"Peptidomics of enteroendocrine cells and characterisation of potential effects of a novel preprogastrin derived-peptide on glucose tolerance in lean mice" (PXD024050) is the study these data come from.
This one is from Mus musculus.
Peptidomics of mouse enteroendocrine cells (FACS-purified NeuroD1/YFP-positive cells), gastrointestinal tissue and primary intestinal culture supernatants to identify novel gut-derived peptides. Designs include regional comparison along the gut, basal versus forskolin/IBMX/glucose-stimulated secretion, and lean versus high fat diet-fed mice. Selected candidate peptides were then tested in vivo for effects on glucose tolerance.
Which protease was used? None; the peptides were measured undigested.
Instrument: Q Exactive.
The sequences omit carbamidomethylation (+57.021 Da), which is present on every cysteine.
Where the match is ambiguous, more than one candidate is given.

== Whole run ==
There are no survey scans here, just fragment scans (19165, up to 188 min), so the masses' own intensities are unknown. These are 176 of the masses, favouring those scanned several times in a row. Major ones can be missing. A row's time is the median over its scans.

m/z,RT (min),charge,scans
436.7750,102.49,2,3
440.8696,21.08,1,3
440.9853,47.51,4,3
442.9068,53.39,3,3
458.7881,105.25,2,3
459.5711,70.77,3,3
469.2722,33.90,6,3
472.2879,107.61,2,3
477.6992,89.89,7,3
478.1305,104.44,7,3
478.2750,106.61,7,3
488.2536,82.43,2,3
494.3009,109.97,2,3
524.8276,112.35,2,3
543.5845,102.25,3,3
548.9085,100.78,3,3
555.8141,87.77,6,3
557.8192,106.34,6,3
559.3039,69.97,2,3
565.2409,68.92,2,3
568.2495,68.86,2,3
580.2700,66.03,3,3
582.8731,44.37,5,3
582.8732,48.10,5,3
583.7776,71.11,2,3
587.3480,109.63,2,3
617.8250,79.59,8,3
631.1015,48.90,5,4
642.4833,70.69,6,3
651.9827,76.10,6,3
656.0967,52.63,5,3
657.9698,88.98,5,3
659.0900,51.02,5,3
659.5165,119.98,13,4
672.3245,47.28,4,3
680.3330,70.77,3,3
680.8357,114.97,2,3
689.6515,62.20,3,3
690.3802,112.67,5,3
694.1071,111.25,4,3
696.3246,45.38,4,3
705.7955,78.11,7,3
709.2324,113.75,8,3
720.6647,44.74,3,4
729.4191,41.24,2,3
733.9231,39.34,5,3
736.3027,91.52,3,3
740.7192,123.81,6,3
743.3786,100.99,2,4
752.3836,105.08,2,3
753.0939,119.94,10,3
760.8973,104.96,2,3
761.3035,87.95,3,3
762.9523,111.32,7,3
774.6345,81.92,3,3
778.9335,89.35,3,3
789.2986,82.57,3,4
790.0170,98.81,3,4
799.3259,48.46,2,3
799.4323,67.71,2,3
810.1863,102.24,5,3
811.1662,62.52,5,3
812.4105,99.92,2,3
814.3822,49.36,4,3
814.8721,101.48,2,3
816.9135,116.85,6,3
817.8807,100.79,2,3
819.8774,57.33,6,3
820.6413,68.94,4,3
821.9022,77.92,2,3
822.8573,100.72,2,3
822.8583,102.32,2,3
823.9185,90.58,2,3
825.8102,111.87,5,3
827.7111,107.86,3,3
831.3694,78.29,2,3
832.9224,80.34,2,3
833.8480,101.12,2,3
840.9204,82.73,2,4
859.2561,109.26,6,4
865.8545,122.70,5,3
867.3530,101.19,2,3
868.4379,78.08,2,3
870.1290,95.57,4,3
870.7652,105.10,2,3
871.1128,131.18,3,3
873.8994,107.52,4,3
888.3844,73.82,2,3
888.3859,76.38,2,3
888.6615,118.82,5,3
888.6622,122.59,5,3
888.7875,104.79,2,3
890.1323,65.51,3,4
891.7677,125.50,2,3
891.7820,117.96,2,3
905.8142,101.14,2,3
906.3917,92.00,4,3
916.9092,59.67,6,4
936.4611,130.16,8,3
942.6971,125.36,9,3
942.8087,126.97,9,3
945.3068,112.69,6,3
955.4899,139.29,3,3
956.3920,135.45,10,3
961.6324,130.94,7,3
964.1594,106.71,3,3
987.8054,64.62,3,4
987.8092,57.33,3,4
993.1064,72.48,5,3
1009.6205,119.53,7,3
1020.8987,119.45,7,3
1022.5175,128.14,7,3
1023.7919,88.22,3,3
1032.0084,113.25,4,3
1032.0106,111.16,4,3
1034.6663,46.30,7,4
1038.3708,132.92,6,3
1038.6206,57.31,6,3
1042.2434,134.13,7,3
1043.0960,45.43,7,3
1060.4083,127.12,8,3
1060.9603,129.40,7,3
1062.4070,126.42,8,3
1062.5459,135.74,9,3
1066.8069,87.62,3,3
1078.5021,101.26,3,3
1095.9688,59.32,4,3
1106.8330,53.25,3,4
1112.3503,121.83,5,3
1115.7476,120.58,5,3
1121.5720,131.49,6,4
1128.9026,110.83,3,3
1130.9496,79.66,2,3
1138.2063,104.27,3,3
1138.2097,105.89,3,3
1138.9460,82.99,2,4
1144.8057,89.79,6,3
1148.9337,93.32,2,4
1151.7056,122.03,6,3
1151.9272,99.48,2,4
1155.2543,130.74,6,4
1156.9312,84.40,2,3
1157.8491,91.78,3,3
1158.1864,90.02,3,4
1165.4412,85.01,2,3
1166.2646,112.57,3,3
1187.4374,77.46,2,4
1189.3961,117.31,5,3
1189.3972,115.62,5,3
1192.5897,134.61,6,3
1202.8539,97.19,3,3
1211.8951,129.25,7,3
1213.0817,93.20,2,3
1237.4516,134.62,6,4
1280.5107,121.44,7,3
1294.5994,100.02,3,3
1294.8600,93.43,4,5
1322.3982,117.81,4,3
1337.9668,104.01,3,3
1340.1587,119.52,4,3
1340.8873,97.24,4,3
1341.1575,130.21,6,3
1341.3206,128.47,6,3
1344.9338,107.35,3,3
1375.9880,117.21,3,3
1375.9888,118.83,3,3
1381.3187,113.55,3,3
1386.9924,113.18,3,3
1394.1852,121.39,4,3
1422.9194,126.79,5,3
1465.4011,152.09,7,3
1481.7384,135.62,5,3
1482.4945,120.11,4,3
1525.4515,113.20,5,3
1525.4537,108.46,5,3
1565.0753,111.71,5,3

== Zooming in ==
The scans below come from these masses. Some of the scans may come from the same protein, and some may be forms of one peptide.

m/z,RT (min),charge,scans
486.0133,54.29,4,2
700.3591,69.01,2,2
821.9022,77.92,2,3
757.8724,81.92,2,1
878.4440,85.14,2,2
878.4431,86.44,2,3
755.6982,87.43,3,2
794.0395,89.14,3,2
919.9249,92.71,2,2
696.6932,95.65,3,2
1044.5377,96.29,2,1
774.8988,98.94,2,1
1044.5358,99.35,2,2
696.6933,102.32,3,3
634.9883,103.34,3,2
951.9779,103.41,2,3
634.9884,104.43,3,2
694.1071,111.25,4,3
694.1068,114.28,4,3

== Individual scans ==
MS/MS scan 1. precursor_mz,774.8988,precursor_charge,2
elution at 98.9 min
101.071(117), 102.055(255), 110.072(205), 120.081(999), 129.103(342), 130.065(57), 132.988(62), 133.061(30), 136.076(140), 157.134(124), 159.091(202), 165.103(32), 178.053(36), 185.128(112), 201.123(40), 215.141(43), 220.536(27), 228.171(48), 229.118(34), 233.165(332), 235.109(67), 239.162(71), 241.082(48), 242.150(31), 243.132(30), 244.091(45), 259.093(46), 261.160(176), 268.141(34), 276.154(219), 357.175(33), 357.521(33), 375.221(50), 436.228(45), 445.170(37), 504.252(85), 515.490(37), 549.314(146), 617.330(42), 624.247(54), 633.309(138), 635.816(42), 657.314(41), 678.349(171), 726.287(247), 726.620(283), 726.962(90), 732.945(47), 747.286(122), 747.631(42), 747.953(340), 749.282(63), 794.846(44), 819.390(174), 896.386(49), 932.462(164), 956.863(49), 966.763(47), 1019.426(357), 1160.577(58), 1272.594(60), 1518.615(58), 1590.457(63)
Ranked matches: {"FLQDILWEEVKE": "99%"}
Identified fragments:
imm. Q: 101.07
imm. E: 102.06
imm. F: 120.08
imm. W: 159.09
a2: 233.17
b2: 261.16
y2: 276.15
LQD internal: 357.18
y3: 375.22
WEE internal: 445.17
b4: 504.25
b5: 617.33
y5: 633.31
y10-H2O^2+: 635.82
y6: 819.39
y7: 932.46
y9: 1160.58

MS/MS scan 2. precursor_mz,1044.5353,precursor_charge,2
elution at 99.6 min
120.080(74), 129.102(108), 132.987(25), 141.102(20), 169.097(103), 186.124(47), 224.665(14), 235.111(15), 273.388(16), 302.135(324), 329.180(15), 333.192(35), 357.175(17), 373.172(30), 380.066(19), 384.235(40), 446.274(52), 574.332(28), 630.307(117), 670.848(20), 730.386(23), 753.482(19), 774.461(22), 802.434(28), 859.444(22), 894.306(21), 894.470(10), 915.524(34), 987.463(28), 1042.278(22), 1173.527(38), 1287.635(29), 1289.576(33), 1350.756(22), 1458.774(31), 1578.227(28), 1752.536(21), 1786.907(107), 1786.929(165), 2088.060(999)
Ranked matches: {"GKFLQDILWEEVKEAPAD": "99%"}
Identified fragments:
imm. F: 120.08
b2-NH3: 169.10
b2: 186.12
y3: 302.14
KEA internal: 329.18
b3: 333.19
LQD internal: 357.18
y4: 373.17
b4: 446.27
b5: 574.33
y6: 630.31
b7: 802.43
b8: 915.52
y9: 987.46
y10: 1173.53
b12: 1458.77
b15: 1786.93
precursor: 2088.06

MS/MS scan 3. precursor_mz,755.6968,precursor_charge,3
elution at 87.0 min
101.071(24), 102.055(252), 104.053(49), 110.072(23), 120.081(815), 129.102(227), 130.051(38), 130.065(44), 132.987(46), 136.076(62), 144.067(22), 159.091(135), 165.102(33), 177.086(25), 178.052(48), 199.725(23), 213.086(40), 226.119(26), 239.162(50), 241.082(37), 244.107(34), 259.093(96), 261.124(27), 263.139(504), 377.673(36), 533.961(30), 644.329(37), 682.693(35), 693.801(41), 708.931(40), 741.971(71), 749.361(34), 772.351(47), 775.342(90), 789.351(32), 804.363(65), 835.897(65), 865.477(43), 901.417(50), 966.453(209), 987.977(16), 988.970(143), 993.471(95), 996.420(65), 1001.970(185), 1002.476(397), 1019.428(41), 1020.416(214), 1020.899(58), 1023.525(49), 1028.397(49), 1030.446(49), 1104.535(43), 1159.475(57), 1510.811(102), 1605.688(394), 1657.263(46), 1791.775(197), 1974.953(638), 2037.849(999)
Ranked matches: {"RGQAEETEEELEIRFNAPF": "90%"}
Identified fragments:
imm. Q: 101.07
imm. E: 102.06
imm. F: 120.08
y2: 263.14
b7-H2O^2+: 377.67
b7: 772.35
b14^2+: 835.90
b8: 901.42
b16^2+: 966.45
b17-NH3^2+: 993.47
b17^2+: 1001.97
b17^2+ iso1: 1002.48
b9: 1030.45
b10: 1159.48

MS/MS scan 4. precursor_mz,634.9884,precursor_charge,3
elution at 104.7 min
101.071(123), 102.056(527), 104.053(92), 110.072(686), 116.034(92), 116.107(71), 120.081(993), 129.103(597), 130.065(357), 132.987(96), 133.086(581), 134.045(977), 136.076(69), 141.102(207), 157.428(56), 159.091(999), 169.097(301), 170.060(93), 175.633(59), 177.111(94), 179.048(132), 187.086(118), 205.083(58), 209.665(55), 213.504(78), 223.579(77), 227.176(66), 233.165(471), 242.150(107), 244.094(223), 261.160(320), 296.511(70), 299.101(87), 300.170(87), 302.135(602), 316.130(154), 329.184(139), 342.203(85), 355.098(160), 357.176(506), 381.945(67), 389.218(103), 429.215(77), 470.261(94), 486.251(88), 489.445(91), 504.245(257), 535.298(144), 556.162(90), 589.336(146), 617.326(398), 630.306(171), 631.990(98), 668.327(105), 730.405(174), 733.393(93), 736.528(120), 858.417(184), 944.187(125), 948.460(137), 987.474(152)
Compared with scan 2, the neutral mass is about 185.11 Da lighter. The peaks in common include scan 2's y3, y6 and y9. Shifted by that mass: scan 2's b4 to 261.16 (b2 here), b5 to 389.22 (b3 here), b7 to 617.33 (b5 here), b8 to 730.41 (b6 here).
Ranked matches: {"FLQDILWEEVKEAPAD": "99%"}
Identified fragments:
imm. Q: 101.07
imm. E: 102.06
y1-H2O: 116.03
imm. F: 120.08
y1: 134.05
AP-CO internal: 141.10
imm. W: 159.09
AP internal: 169.10
y2: 205.08
IL internal: 227.18
a2: 233.17
LQ internal: 242.15
QD internal: 244.09
b2: 261.16
LW internal: 300.17
y3: 302.14
WE internal: 316.13
KEA internal: 329.18
DIL internal: 342.20
LQD internal: 357.18
b3: 389.22
LWE internal: 429.22
LQDI internal: 470.26
b4: 504.25
a5: 589.34
b5: 617.33
y6: 630.31
b6: 730.41
y8: 858.42
y9: 987.47

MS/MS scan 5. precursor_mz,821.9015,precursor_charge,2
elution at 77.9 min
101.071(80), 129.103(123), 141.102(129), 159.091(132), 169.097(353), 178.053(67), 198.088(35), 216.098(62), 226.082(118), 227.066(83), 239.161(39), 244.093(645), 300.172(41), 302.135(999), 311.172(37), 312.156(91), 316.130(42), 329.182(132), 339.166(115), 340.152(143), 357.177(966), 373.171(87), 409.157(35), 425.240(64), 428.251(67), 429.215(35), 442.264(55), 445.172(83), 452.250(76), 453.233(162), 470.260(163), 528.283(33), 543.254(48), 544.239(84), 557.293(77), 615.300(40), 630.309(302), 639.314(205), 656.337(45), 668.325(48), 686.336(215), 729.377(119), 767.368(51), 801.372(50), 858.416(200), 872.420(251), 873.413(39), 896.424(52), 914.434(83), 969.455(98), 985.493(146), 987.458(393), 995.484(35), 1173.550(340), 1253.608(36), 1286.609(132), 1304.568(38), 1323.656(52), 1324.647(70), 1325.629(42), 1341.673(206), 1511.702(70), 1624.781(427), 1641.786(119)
Against scan 4, the neutral mass is about 260.15 Da lighter. The peaks in common include scan 4's y3, y6, y8 and y9. Shifted by that mass: that scan's b4 to 244.09 (b2 here), b5 to 357.18 (b3 here), b6 to 470.26 (b4 here).
Ranked matches: {"QDILWEEVKEAPAD": "99%"}
Identified fragments:
a1: 101.07
AP-CO internal: 141.10
imm. W: 159.09
AP internal: 169.10
a2: 216.10
b2-H2O: 226.08
b2-NH3: 227.07
b2: 244.09
LW internal: 300.17
y3: 302.14
WE internal: 316.13
a3: 329.18
b3-H2O: 339.17
b3-NH3: 340.15
b3: 357.18
y4: 373.17
VKEA internal: 428.25
LWE internal: 429.22
a4: 442.26
WEE internal: 445.17
b4-H2O: 452.25
b4-NH3: 453.23
b4: 470.26
DILW internal: 528.28
WEEV internal: 544.24
y6: 630.31
b5-NH3: 639.31
b5: 656.34
y7: 729.38
b6-H2O: 767.37
y8: 858.42
b7-H2O: 896.42
b7: 914.43
y9-H2O: 969.46
y9: 987.46
b8-H2O: 995.48
y10: 1173.55
b10-NH3: 1253.61
y11: 1286.61
b11-H2O: 1323.66
b11-NH3: 1324.65
b11: 1341.67

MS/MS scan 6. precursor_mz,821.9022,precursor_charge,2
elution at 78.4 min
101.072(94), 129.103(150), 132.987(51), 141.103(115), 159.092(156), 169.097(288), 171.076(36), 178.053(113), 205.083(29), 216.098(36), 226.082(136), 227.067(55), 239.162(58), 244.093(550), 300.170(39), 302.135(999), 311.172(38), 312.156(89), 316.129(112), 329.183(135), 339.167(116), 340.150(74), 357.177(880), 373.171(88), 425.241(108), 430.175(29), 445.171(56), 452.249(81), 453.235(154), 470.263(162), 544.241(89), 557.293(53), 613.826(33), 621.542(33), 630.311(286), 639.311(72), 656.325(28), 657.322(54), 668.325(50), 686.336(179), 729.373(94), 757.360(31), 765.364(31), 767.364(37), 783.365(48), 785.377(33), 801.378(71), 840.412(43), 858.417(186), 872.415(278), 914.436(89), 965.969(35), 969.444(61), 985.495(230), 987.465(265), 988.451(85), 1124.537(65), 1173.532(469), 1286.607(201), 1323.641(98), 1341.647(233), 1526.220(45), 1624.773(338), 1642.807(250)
Same precursor as scan 5. Recurring here: scan 5's y3, y4, y6, y7, y8, y9, y10 and y11.
Ranked matches: {"QDILWEEVKEAPAD": "99%"}
Identified fragments:
a1: 101.07
AP-CO internal: 141.10
imm. W: 159.09
AP internal: 169.10
y2: 205.08
a2: 216.10
b2-H2O: 226.08
b2-NH3: 227.07
b2: 244.09
LW internal: 300.17
y3: 302.14
WE internal: 316.13
a3: 329.18
b3-H2O: 339.17
b3-NH3: 340.15
b3: 357.18
y4: 373.17
WEE internal: 445.17
b4-H2O: 452.25
b4-NH3: 453.24
b4: 470.26
WEEV internal: 544.24
y6: 630.31
b5-NH3: 639.31
y7: 729.37
b6-H2O: 767.36
b6: 785.38
y8-H2O: 840.41
y8: 858.42
b7: 914.44
y9-H2O: 969.44
y9: 987.47
y10: 1173.53
y11: 1286.61
b11-H2O: 1323.64
b11: 1341.65

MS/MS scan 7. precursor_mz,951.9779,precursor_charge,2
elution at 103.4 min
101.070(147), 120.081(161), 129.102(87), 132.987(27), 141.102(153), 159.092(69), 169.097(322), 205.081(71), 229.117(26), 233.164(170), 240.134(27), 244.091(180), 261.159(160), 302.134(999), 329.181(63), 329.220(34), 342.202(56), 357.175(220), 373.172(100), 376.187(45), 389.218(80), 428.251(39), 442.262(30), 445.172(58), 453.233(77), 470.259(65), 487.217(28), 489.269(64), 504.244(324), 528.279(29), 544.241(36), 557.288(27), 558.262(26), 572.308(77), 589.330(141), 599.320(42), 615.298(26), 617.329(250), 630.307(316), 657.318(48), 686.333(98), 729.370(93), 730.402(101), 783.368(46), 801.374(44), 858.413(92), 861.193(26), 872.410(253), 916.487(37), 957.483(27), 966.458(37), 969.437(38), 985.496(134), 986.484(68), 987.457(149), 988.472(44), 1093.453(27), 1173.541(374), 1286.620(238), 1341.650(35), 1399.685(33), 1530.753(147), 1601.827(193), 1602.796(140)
Same neutral mass as scan 4, at another charge. Recurring here: scan 4's b4, b5, b6, y2, y3, y6, y8 and y9.
Ranked matches: {"FLQDILWEEVKEAPAD": "99%"}
Identified fragments:
imm. Q: 101.07
imm. F: 120.08
AP-CO internal: 141.10
imm. W: 159.09
AP internal: 169.10
y2: 205.08
DI internal: 229.12
a2: 233.16
APA internal: 240.13
QD internal: 244.09
b2: 261.16
y3: 302.13
KEA internal: 329.18
DIL internal: 342.20
LQD internal: 357.18
y4: 373.17
b3: 389.22
VKEA internal: 428.25
WEE internal: 445.17
LQDI internal: 470.26
b4-NH3: 487.22
b4: 504.24
DILW internal: 528.28
WEEV internal: 544.24
a5: 589.33
b5-H2O: 599.32
b5: 617.33
y6: 630.31
y7: 729.37
b6: 730.40
y8: 858.41
b7: 916.49
y9-H2O: 969.44
y9: 987.46
y10: 1173.54
y11: 1286.62
y12: 1399.69
b13: 1601.83

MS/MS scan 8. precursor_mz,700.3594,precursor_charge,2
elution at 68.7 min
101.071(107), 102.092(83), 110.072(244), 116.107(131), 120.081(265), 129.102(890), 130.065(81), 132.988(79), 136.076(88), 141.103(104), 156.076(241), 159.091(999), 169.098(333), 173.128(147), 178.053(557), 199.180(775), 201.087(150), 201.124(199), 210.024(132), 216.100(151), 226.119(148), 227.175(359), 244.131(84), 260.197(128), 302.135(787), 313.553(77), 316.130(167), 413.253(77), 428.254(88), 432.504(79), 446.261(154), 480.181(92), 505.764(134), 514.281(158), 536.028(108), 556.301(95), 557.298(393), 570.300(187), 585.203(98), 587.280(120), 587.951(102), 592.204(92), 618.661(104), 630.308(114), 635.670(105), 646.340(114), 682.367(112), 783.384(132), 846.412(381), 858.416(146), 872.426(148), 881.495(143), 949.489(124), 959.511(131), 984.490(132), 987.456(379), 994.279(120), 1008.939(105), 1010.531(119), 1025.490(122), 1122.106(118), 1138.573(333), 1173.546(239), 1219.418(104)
Against scan 5, the neutral mass is about 243.08 Da lighter. Recurring here: that scan's y3, y6, y8, y9 and y10. Moved by the same mass: scan 5's b4 to 227.18 (b2 here), b5 to 413.25 (b3 here).
Ranked matches: {"ILWEEVKEAPAD": "99%"}
Identified fragments:
imm. W: 159.09
a2: 199.18
b2: 227.18
y3: 302.14
b3: 413.25
VKEA internal: 428.25
b8-NH3^2+: 505.76
b8^2+: 514.28
y10^2+: 587.28
y6: 630.31
y8: 858.42
y9: 987.46
b8-NH3: 1010.53
y10: 1173.55

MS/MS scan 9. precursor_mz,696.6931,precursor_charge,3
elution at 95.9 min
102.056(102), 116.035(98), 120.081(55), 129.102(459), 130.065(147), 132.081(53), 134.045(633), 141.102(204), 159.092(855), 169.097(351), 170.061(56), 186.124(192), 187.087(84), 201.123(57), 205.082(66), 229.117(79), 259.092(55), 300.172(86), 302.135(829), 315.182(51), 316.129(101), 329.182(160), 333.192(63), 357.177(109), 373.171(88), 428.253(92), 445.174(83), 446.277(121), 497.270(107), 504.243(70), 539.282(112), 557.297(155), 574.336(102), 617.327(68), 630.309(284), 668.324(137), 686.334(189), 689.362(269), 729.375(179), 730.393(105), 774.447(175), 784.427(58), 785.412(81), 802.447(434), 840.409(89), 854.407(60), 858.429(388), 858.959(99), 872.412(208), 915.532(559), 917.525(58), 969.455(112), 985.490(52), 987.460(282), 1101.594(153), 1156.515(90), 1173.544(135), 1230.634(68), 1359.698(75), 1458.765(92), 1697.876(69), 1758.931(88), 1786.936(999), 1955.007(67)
Same neutral mass as scan 2, in a different charge state, but 4 min earlier. The peaks in common include that scan's b8, b12, b15, y3, y4, y6, y9 and y10.
Ranked matches: {"GKFLQDILWEEVKEAPAD": "99%"}
Identified fragments:
imm. E: 102.06
y1-H2O: 116.04
imm. F: 120.08
y1: 134.05
imm. W: 159.09
b2-NH3: 169.10
b2: 186.12
DI-CO internal: 201.12
y2: 205.08
DI internal: 229.12
EE internal: 259.09
LW internal: 300.17
y3: 302.14
b3-H2O: 315.18
WE internal: 316.13
KEA internal: 329.18
b3: 333.19
LQD internal: 357.18
y4: 373.17
VKEA internal: 428.25
WEE internal: 445.17
b4: 446.28
FLQD internal: 504.24
b5: 574.34
y6: 630.31
b6: 689.36
y7: 729.38
a7: 774.45
b7: 802.45
y8-H2O: 840.41
b8: 915.53
y9-H2O: 969.46
y9: 987.46
y10-NH3: 1156.52
y10: 1173.54
b11: 1359.70
b12: 1458.77
b15: 1786.94

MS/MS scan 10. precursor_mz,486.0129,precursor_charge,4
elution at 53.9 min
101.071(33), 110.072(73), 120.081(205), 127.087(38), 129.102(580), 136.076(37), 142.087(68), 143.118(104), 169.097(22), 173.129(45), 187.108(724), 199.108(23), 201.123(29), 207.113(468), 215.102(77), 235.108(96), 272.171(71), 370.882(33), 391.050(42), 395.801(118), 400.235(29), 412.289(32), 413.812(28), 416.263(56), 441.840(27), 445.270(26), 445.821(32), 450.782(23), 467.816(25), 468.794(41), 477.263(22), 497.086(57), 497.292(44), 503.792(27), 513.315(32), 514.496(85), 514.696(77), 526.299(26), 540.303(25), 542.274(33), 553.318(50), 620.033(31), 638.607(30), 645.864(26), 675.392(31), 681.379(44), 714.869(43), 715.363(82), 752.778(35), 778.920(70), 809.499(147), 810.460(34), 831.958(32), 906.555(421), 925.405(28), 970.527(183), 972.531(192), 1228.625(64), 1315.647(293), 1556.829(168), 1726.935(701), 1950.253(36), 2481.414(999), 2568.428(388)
Ranked matches: {"DVGIKLSGAQYQQHGRAL": "90%"}
Identified fragments:
imm. Q: 101.07
imm. H: 110.07
imm. Y: 136.08
a2: 187.11
b2: 215.10
GIKL internal: 412.29
y4: 416.26
y9-NH3^2+: 542.27
y5: 553.32
y6: 681.38
y13^2+: 714.87
y14^2+: 778.92
y11: 1228.63
y12: 1315.65
y14: 1556.83
y16: 1726.94

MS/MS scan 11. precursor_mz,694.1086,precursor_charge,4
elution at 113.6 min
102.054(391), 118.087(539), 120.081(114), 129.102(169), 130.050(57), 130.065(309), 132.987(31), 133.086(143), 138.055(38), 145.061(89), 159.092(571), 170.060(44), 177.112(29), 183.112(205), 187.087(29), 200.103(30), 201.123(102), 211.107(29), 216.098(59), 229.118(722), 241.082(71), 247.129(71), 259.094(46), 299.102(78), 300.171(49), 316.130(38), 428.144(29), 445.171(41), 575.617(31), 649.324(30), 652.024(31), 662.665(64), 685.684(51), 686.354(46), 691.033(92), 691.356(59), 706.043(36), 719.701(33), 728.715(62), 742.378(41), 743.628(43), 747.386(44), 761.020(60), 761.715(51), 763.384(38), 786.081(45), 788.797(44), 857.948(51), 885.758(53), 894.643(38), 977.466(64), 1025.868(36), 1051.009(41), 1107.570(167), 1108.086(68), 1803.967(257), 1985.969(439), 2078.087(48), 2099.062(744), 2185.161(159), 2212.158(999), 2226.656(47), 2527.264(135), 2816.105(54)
Ranked matches: {"SGAQYQQHGRALGKFLQDILWEEV": "90%"}
Identified fragments:
imm. E: 102.05
y1: 118.09
imm. F: 120.08
b2: 145.06
imm. W: 159.09
AQ internal: 200.10
b3: 216.10
y2-H2O: 229.12
EE-H2O internal: 241.08
y2: 247.13
EE internal: 259.09
LW internal: 300.17
WE internal: 316.13
WEE internal: 445.17
b12^2+: 649.32
b18^3+: 662.67
b18: 1985.97
b19: 2099.06
b20: 2212.16
b22: 2527.26

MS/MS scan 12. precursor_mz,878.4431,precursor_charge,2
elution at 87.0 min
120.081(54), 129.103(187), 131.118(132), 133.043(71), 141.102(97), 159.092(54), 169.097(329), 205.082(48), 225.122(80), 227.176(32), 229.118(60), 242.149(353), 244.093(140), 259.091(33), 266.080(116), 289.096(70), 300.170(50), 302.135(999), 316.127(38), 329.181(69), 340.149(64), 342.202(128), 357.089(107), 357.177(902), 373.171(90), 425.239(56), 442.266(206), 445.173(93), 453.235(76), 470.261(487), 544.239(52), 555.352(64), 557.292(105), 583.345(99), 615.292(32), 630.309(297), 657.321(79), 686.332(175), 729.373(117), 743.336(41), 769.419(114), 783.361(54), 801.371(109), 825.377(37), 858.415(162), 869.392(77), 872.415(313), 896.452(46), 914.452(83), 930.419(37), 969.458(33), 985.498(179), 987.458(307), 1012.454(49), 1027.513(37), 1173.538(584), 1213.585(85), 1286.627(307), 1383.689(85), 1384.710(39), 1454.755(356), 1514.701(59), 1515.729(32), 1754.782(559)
Against scan 6, this peptide measures about 113.08 Da heavier. The peaks in common include scan 6's y3, y4, y6, y7, y8, y9, y10 and y11. Shifted by that mass: that scan's b2 to 357.18 (b3 here), b3 to 470.26 (b4 here), b4 to 583.35 (b5 here), b7 to 1027.51 (b8 here), b11 to 1454.76 (b12 here).
Ranked matches: {"LQDILWEEVKEAPAD": "99%"}
Identified fragments:
AP-CO internal: 141.10
imm. W: 159.09
AP internal: 169.10
y2: 205.08
b2-NH3: 225.12
IL internal: 227.18
DI internal: 229.12
b2: 242.15
QD internal: 244.09
EE internal: 259.09
LW internal: 300.17
y3: 302.14
WE internal: 316.13
a3: 329.18
b3-NH3: 340.15
DIL internal: 342.20
b3: 357.18
y4: 373.17
a4: 442.27
WEE internal: 445.17
b4-NH3: 453.24
b4: 470.26
WEEV internal: 544.24
a5: 555.35
b5: 583.35
y6: 630.31
y7: 729.37
b6: 769.42
y8: 858.42
y9-H2O: 969.46
y9: 987.46
b8: 1027.51
y10: 1173.54
y11: 1286.63
b12: 1454.76

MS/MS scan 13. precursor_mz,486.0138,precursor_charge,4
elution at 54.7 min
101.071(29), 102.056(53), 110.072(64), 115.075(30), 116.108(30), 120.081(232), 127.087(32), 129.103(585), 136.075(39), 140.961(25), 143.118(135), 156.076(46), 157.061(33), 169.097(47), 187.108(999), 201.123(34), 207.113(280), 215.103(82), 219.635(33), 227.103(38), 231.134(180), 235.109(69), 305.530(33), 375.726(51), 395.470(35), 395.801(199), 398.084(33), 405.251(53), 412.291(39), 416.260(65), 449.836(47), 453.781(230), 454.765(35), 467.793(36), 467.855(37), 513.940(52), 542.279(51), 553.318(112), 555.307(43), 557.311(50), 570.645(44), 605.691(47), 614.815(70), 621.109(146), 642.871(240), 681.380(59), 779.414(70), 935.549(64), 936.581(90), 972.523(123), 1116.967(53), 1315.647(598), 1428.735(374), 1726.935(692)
The same precursor as scan 10. Recurring here: that scan's b2, y4, y5, y6, y12 and y16.
Ranked matches: {"DVGIKLSGAQYQQHGRAL": "90%"}
Identified fragments:
imm. Q: 101.07
imm. H: 110.07
imm. Y: 136.08
a2: 187.11
LS internal: 201.12
b2: 215.10
GIKL internal: 412.29
y4: 416.26
y9-NH3^2+: 542.28
y5: 553.32
y15^3+: 557.31
y11^2+: 614.82
y6: 681.38
y12: 1315.65
y13: 1428.74
y16: 1726.94

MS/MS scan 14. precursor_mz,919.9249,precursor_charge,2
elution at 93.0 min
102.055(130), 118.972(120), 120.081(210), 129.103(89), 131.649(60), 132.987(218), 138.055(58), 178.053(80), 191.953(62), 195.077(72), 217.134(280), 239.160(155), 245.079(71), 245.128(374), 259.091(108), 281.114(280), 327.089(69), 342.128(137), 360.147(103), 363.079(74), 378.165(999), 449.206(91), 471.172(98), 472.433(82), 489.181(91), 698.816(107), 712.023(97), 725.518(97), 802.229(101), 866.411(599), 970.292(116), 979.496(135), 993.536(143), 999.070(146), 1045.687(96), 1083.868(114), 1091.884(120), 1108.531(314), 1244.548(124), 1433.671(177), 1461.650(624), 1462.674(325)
Ranked matches: {"ETEEELEIRFNAPFD": "99%"}
Identified fragments:
a1: 102.06
imm. F: 120.08
PF-CO internal: 217.13
PF internal: 245.13
EE internal: 259.09
y2: 281.11
b3-H2O: 342.13
b3: 360.15
y3: 378.17
y4: 449.21
b4-H2O: 471.17
b4: 489.18
y7: 866.41
y8: 979.50
y9: 1108.53
y12-NH3: 1462.67

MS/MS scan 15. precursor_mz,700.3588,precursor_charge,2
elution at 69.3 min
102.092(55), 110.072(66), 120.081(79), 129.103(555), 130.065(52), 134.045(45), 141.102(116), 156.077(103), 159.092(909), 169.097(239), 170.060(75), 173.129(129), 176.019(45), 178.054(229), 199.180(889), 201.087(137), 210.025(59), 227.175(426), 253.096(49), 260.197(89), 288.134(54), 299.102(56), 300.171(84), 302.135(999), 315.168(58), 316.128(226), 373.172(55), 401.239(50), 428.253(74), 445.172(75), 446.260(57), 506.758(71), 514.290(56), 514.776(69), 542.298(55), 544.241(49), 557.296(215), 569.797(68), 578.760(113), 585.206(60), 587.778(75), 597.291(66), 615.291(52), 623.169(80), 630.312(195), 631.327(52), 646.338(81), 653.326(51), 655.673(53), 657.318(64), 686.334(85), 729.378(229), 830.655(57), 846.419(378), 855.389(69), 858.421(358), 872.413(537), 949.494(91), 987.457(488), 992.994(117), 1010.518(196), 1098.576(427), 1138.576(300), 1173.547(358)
The same precursor as scan 8. Recurring here: that scan's b2, y3, y6, y8, y9 and y10.
Ranked matches: {"ILWEEVKEAPAD": "99%"}
Identified fragments:
y1: 134.05
AP-CO internal: 141.10
imm. W: 159.09
AP internal: 169.10
a2: 199.18
EA internal: 201.09
b2: 227.18
WE-CO internal: 288.13
LW internal: 300.17
y3: 302.14
WE internal: 316.13
y4: 373.17
VKEA internal: 428.25
WEE internal: 445.17
b4: 542.30
WEEV internal: 544.24
y10-NH3^2+: 578.76
y6: 630.31
b5-H2O: 653.33
y7: 729.38
y8: 858.42
y9: 987.46
b8-NH3: 1010.52
b9: 1098.58
y10: 1173.55

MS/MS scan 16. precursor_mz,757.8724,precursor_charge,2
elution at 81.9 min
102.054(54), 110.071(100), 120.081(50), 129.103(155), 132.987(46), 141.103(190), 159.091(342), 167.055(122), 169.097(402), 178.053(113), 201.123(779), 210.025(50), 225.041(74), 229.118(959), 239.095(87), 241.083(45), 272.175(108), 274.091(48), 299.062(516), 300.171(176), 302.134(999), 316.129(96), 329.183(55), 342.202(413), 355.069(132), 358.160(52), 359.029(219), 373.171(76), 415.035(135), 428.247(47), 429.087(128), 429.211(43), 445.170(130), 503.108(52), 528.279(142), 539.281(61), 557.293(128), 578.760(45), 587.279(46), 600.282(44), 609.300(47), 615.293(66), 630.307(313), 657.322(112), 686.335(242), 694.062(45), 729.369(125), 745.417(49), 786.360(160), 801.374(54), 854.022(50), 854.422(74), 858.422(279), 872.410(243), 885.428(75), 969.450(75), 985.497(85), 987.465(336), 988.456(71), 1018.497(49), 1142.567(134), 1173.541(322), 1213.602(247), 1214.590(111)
Compared with scan 8, this peptide measures about 115.03 Da heavier. Shared peaks include scan 8's y3, y6, y8, y9, y10 and y10^2+. Shifted by that mass: scan 8's b2 to 342.20 (b3 here), b3 to 528.28 (b4 here).
Ranked matches: {"DILWEEVKEAPAD": "99%"}
Identified fragments:
imm. E: 102.05
AP-CO internal: 141.10
imm. W: 159.09
AP internal: 169.10
a2: 201.12
b2: 229.12
LW-CO internal: 272.18
LW internal: 300.17
y3: 302.13
WE internal: 316.13
KEA internal: 329.18
b3: 342.20
EEV internal: 358.16
y4: 373.17
VKEA internal: 428.25
LWE internal: 429.21
WEE internal: 445.17
b4: 528.28
y10-NH3^2+: 578.76
y10^2+: 587.28
y6: 630.31
b5: 657.32
y7: 729.37
b6: 786.36
y8: 858.42
b7: 885.43
y9-H2O: 969.45
y9: 987.47
b9: 1142.57
y10: 1173.54
b10: 1213.60

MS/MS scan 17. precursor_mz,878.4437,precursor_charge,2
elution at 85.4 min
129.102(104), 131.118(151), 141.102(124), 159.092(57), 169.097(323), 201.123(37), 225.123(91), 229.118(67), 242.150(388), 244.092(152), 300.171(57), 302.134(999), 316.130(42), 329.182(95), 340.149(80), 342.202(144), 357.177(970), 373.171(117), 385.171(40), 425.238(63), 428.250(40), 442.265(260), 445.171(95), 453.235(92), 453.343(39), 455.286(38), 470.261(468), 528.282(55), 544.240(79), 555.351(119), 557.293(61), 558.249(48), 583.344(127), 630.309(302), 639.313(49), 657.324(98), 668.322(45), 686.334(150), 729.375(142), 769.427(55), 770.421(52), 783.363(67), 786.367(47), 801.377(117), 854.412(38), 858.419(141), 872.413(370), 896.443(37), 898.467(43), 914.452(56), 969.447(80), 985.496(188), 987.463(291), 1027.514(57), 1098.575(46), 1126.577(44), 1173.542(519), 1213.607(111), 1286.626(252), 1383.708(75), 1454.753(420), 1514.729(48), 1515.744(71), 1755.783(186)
Same precursor as scan 12, but 2 min earlier. Recurring here: that scan's y3, y4, y6, y7, y8, y9, y10 and y11.
Ranked matches: {"LQDILWEEVKEAPAD": "99%"}
Identified fragments:
AP-CO internal: 141.10
imm. W: 159.09
AP internal: 169.10
DI-CO internal: 201.12
b2-NH3: 225.12
DI internal: 229.12
b2: 242.15
QD internal: 244.09
LW internal: 300.17
y3: 302.13
WE internal: 316.13
a3: 329.18
b3-NH3: 340.15
DIL internal: 342.20
b3: 357.18
y4: 373.17
VKEA internal: 428.25
a4: 442.27
WEE internal: 445.17
b4-NH3: 453.24
b4: 470.26
DILW internal: 528.28
WEEV internal: 544.24
a5: 555.35
b5: 583.34
y6: 630.31
y7: 729.38
b6: 769.43
y8: 858.42
b7: 898.47
y9-H2O: 969.45
y9: 987.46
b8: 1027.51
a9: 1098.58
b9: 1126.58
y10: 1173.54
y11: 1286.63
b11: 1383.71
b12: 1454.75
y13: 1514.73
y13 iso1: 1515.74

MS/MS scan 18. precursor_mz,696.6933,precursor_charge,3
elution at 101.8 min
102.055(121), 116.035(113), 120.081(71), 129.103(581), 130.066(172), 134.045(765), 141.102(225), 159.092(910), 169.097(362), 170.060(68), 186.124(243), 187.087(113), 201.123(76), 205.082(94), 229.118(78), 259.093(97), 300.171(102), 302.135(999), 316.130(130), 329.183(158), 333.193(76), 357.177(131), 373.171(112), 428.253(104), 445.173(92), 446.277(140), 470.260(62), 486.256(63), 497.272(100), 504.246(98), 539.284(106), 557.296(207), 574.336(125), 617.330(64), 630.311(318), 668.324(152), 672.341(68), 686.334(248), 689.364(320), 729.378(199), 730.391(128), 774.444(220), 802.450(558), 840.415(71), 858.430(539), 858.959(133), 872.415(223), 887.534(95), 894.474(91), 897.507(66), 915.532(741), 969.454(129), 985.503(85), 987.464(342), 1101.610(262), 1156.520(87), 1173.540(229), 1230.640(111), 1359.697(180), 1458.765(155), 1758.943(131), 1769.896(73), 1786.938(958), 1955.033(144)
Same precursor as scan 9, but 6 min later. Recurring here: that scan's y1, y2, y3, y4, y6, y7, y9 and y10.
Ranked matches: {"GKFLQDILWEEVKEAPAD": "99%"}
Identified fragments:
imm. E: 102.06
y1-H2O: 116.04
imm. F: 120.08
y1: 134.05
imm. W: 159.09
b2-NH3: 169.10
b2: 186.12
DI-CO internal: 201.12
y2: 205.08
DI internal: 229.12
EE internal: 259.09
LW internal: 300.17
y3: 302.14
WE internal: 316.13
KEA internal: 329.18
b3: 333.19
LQD internal: 357.18
y4: 373.17
VKEA internal: 428.25
WEE internal: 445.17
b4: 446.28
LQDI internal: 470.26
EEVK internal: 486.26
FLQD internal: 504.25
b5: 574.34
y6: 630.31
b6-NH3: 672.34
b6: 689.36
y7: 729.38
b7: 802.45
y8-H2O: 840.42
a8: 887.53
b8: 915.53
y9-H2O: 969.45
y9: 987.46
b9: 1101.61
y10-NH3: 1156.52
y10: 1173.54
b11: 1359.70
b12: 1458.77
a15: 1758.94
b15: 1786.94
b17: 1955.03

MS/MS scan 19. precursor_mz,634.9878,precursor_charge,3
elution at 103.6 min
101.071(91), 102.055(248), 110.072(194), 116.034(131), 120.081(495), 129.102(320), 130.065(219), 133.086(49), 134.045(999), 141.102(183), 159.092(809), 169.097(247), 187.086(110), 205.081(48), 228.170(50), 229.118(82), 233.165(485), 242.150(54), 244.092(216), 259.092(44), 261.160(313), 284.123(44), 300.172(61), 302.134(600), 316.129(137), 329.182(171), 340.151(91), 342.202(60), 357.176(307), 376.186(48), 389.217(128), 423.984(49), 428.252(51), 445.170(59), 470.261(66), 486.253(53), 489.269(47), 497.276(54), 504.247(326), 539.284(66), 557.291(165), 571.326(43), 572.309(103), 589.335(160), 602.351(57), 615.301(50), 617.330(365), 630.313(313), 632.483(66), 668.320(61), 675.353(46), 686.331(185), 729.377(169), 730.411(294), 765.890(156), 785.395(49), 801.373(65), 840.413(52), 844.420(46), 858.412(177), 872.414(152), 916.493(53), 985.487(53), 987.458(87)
The same neutral mass as scan 7, in a different charge state and at about the same time. Recurring here: scan 7's b6, b7, y2, y3, y6, y7, y8 and y9.
Ranked matches: {"FLQDILWEEVKEAPAD": "99%"}
Identified fragments:
imm. Q: 101.07
imm. E: 102.06
y1-H2O: 116.03
imm. F: 120.08
y1: 134.05
AP-CO internal: 141.10
imm. W: 159.09
AP internal: 169.10
y2: 205.08
VK internal: 228.17
DI internal: 229.12
a2: 233.17
LQ internal: 242.15
QD internal: 244.09
EE internal: 259.09
b2: 261.16
y3-H2O: 284.12
LW internal: 300.17
y3: 302.13
WE internal: 316.13
KEA internal: 329.18
DIL internal: 342.20
LQD internal: 357.18
b3: 389.22
VKEA internal: 428.25
WEE internal: 445.17
LQDI internal: 470.26
EEVK internal: 486.25
b4: 504.25
a5: 589.34
b5: 617.33
y6: 630.31
y7: 729.38
b6: 730.41
b12^2+: 765.89
y8-H2O: 840.41
y8: 858.41
b7: 916.49
y9: 987.46

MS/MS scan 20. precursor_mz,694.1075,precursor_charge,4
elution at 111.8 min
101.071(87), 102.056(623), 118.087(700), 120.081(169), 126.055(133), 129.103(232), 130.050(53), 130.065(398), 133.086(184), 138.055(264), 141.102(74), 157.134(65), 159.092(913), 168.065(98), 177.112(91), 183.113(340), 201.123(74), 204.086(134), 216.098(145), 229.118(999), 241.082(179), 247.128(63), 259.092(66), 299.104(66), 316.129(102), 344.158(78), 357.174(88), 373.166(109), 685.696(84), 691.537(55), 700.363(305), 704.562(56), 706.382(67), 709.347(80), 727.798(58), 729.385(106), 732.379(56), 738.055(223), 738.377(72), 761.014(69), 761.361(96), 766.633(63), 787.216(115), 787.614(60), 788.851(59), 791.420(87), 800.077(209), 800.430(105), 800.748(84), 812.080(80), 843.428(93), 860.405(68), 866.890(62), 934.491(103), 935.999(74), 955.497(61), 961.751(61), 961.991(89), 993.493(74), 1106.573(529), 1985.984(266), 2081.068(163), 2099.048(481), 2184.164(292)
Same precursor as scan 11, but 2 min earlier. The peaks in common include scan 11's b3, b18, b19, y1 and y2.
Ranked matches: {"SGAQYQQHGRALGKFLQDILWEEV": "90%"}
Identified fragments:
imm. Q: 101.07
imm. E: 102.06
y1: 118.09
imm. F: 120.08
imm. W: 159.09
b3: 216.10
y2-H2O: 229.12
EE-H2O internal: 241.08
y2: 247.13
EE internal: 259.09
WE internal: 316.13
b4: 344.16
LQD internal: 357.17
b19^3+: 700.36
b20^3+: 738.06
b21^3+: 800.08
b17^2+: 936.00
b18^2+: 993.49
b20^2+: 1106.57
b18: 1985.98
b19-H2O: 2081.07
b19: 2099.05

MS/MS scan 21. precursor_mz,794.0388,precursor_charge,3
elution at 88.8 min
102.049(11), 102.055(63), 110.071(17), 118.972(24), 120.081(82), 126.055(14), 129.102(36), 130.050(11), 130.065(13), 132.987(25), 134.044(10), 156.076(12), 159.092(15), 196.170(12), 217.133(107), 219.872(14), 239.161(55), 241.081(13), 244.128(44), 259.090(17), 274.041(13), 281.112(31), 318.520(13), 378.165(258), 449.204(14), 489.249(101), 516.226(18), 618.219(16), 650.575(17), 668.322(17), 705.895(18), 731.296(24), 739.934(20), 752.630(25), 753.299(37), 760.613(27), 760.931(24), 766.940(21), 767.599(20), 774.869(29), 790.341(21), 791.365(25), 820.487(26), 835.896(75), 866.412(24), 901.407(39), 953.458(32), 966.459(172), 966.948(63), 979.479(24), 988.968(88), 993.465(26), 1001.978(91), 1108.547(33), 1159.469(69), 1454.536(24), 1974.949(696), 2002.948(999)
Compared with scan 3, this peptide measures about 115.03 Da heavier. Recurring here: that scan's b8, b10, b14^2+, b16^2+ and b17^2+. Moved by the same mass: scan 3's y2 to 378.17 (y3 here).
Ranked matches: {"RGQAEETEEELEIRFNAPFD": "90%"}
Identified fragments:
imm. E: 102.06
imm. F: 120.08
y1: 134.04
y2: 281.11
y3: 378.17
y4: 449.20
b14^2+: 835.90
y7: 866.41
b8: 901.41
b16^2+: 966.46
b17-NH3^2+: 993.47
b17^2+: 1001.98
y9: 1108.55
b10: 1159.47
a17: 1974.95
b17: 2002.95

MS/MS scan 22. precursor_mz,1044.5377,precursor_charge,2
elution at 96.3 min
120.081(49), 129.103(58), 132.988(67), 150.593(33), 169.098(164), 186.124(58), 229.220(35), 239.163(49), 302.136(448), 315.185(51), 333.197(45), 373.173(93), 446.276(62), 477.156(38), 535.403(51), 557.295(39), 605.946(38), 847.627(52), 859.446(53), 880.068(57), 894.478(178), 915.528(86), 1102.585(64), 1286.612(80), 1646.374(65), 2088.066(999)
The same neutral mass as scan 18, in a different charge state, but 5 min earlier. The peaks in common include that scan's b2, b3, b4, b8, y3 and y4.
Ranked matches: {"GKFLQDILWEEVKEAPAD": "90%"}
Identified fragments:
imm. F: 120.08
b2-NH3: 169.10
b2: 186.12
y3: 302.14
b3-H2O: 315.19
b3: 333.20
y4: 373.17
b4: 446.28
b8: 915.53
y11: 1286.61
precursor: 2088.07

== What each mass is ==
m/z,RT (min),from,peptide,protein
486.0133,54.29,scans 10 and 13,DVGIKLSGAQYQQHGRAL,Ghrl
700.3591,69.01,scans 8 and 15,ILWEEVKEAPAD,Ghrl
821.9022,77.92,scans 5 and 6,QDILWEEVKEAPAD,Ghrl
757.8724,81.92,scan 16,DILWEEVKEAPAD,Ghrl
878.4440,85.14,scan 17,LQDILWEEVKEAPAD,Ghrl
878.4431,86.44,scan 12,LQDILWEEVKEAPAD,Ghrl
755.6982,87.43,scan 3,RGQAEETEEELEIRFNAPF,Ghrl
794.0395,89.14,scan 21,RGQAEETEEELEIRFNAPFD,Ghrl
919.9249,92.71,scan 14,ETEEELEIRFNAPFD,Ghrl
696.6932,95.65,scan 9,GKFLQDILWEEVKEAPAD,Ghrl
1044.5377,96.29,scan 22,GKFLQDILWEEVKEAPAD,Ghrl
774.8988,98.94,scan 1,FLQDILWEEVKE,Ghrl
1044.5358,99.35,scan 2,GKFLQDILWEEVKEAPAD,Ghrl
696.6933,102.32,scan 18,GKFLQDILWEEVKEAPAD,Ghrl
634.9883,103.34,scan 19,FLQDILWEEVKEAPAD,Ghrl
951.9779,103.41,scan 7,FLQDILWEEVKEAPAD,Ghrl
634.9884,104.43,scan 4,FLQDILWEEVKEAPAD,Ghrl
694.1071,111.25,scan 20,SGAQYQQHGRALGKFLQDILWEEV,Ghrl
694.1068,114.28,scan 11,SGAQYQQHGRALGKFLQDILWEEV,Ghrl

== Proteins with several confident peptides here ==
- Scans 1, 2, 3, 4, 5, 6, 7, 8, 9, 10, 11, 12, 13, 14, 15, 16, 17, 18, 19, 20, 21 and 22: 12 peptides of Appetite-regulating hormone (Ghrl, Q9EQX0). These scans cover residues 62-116 of its 117 residues.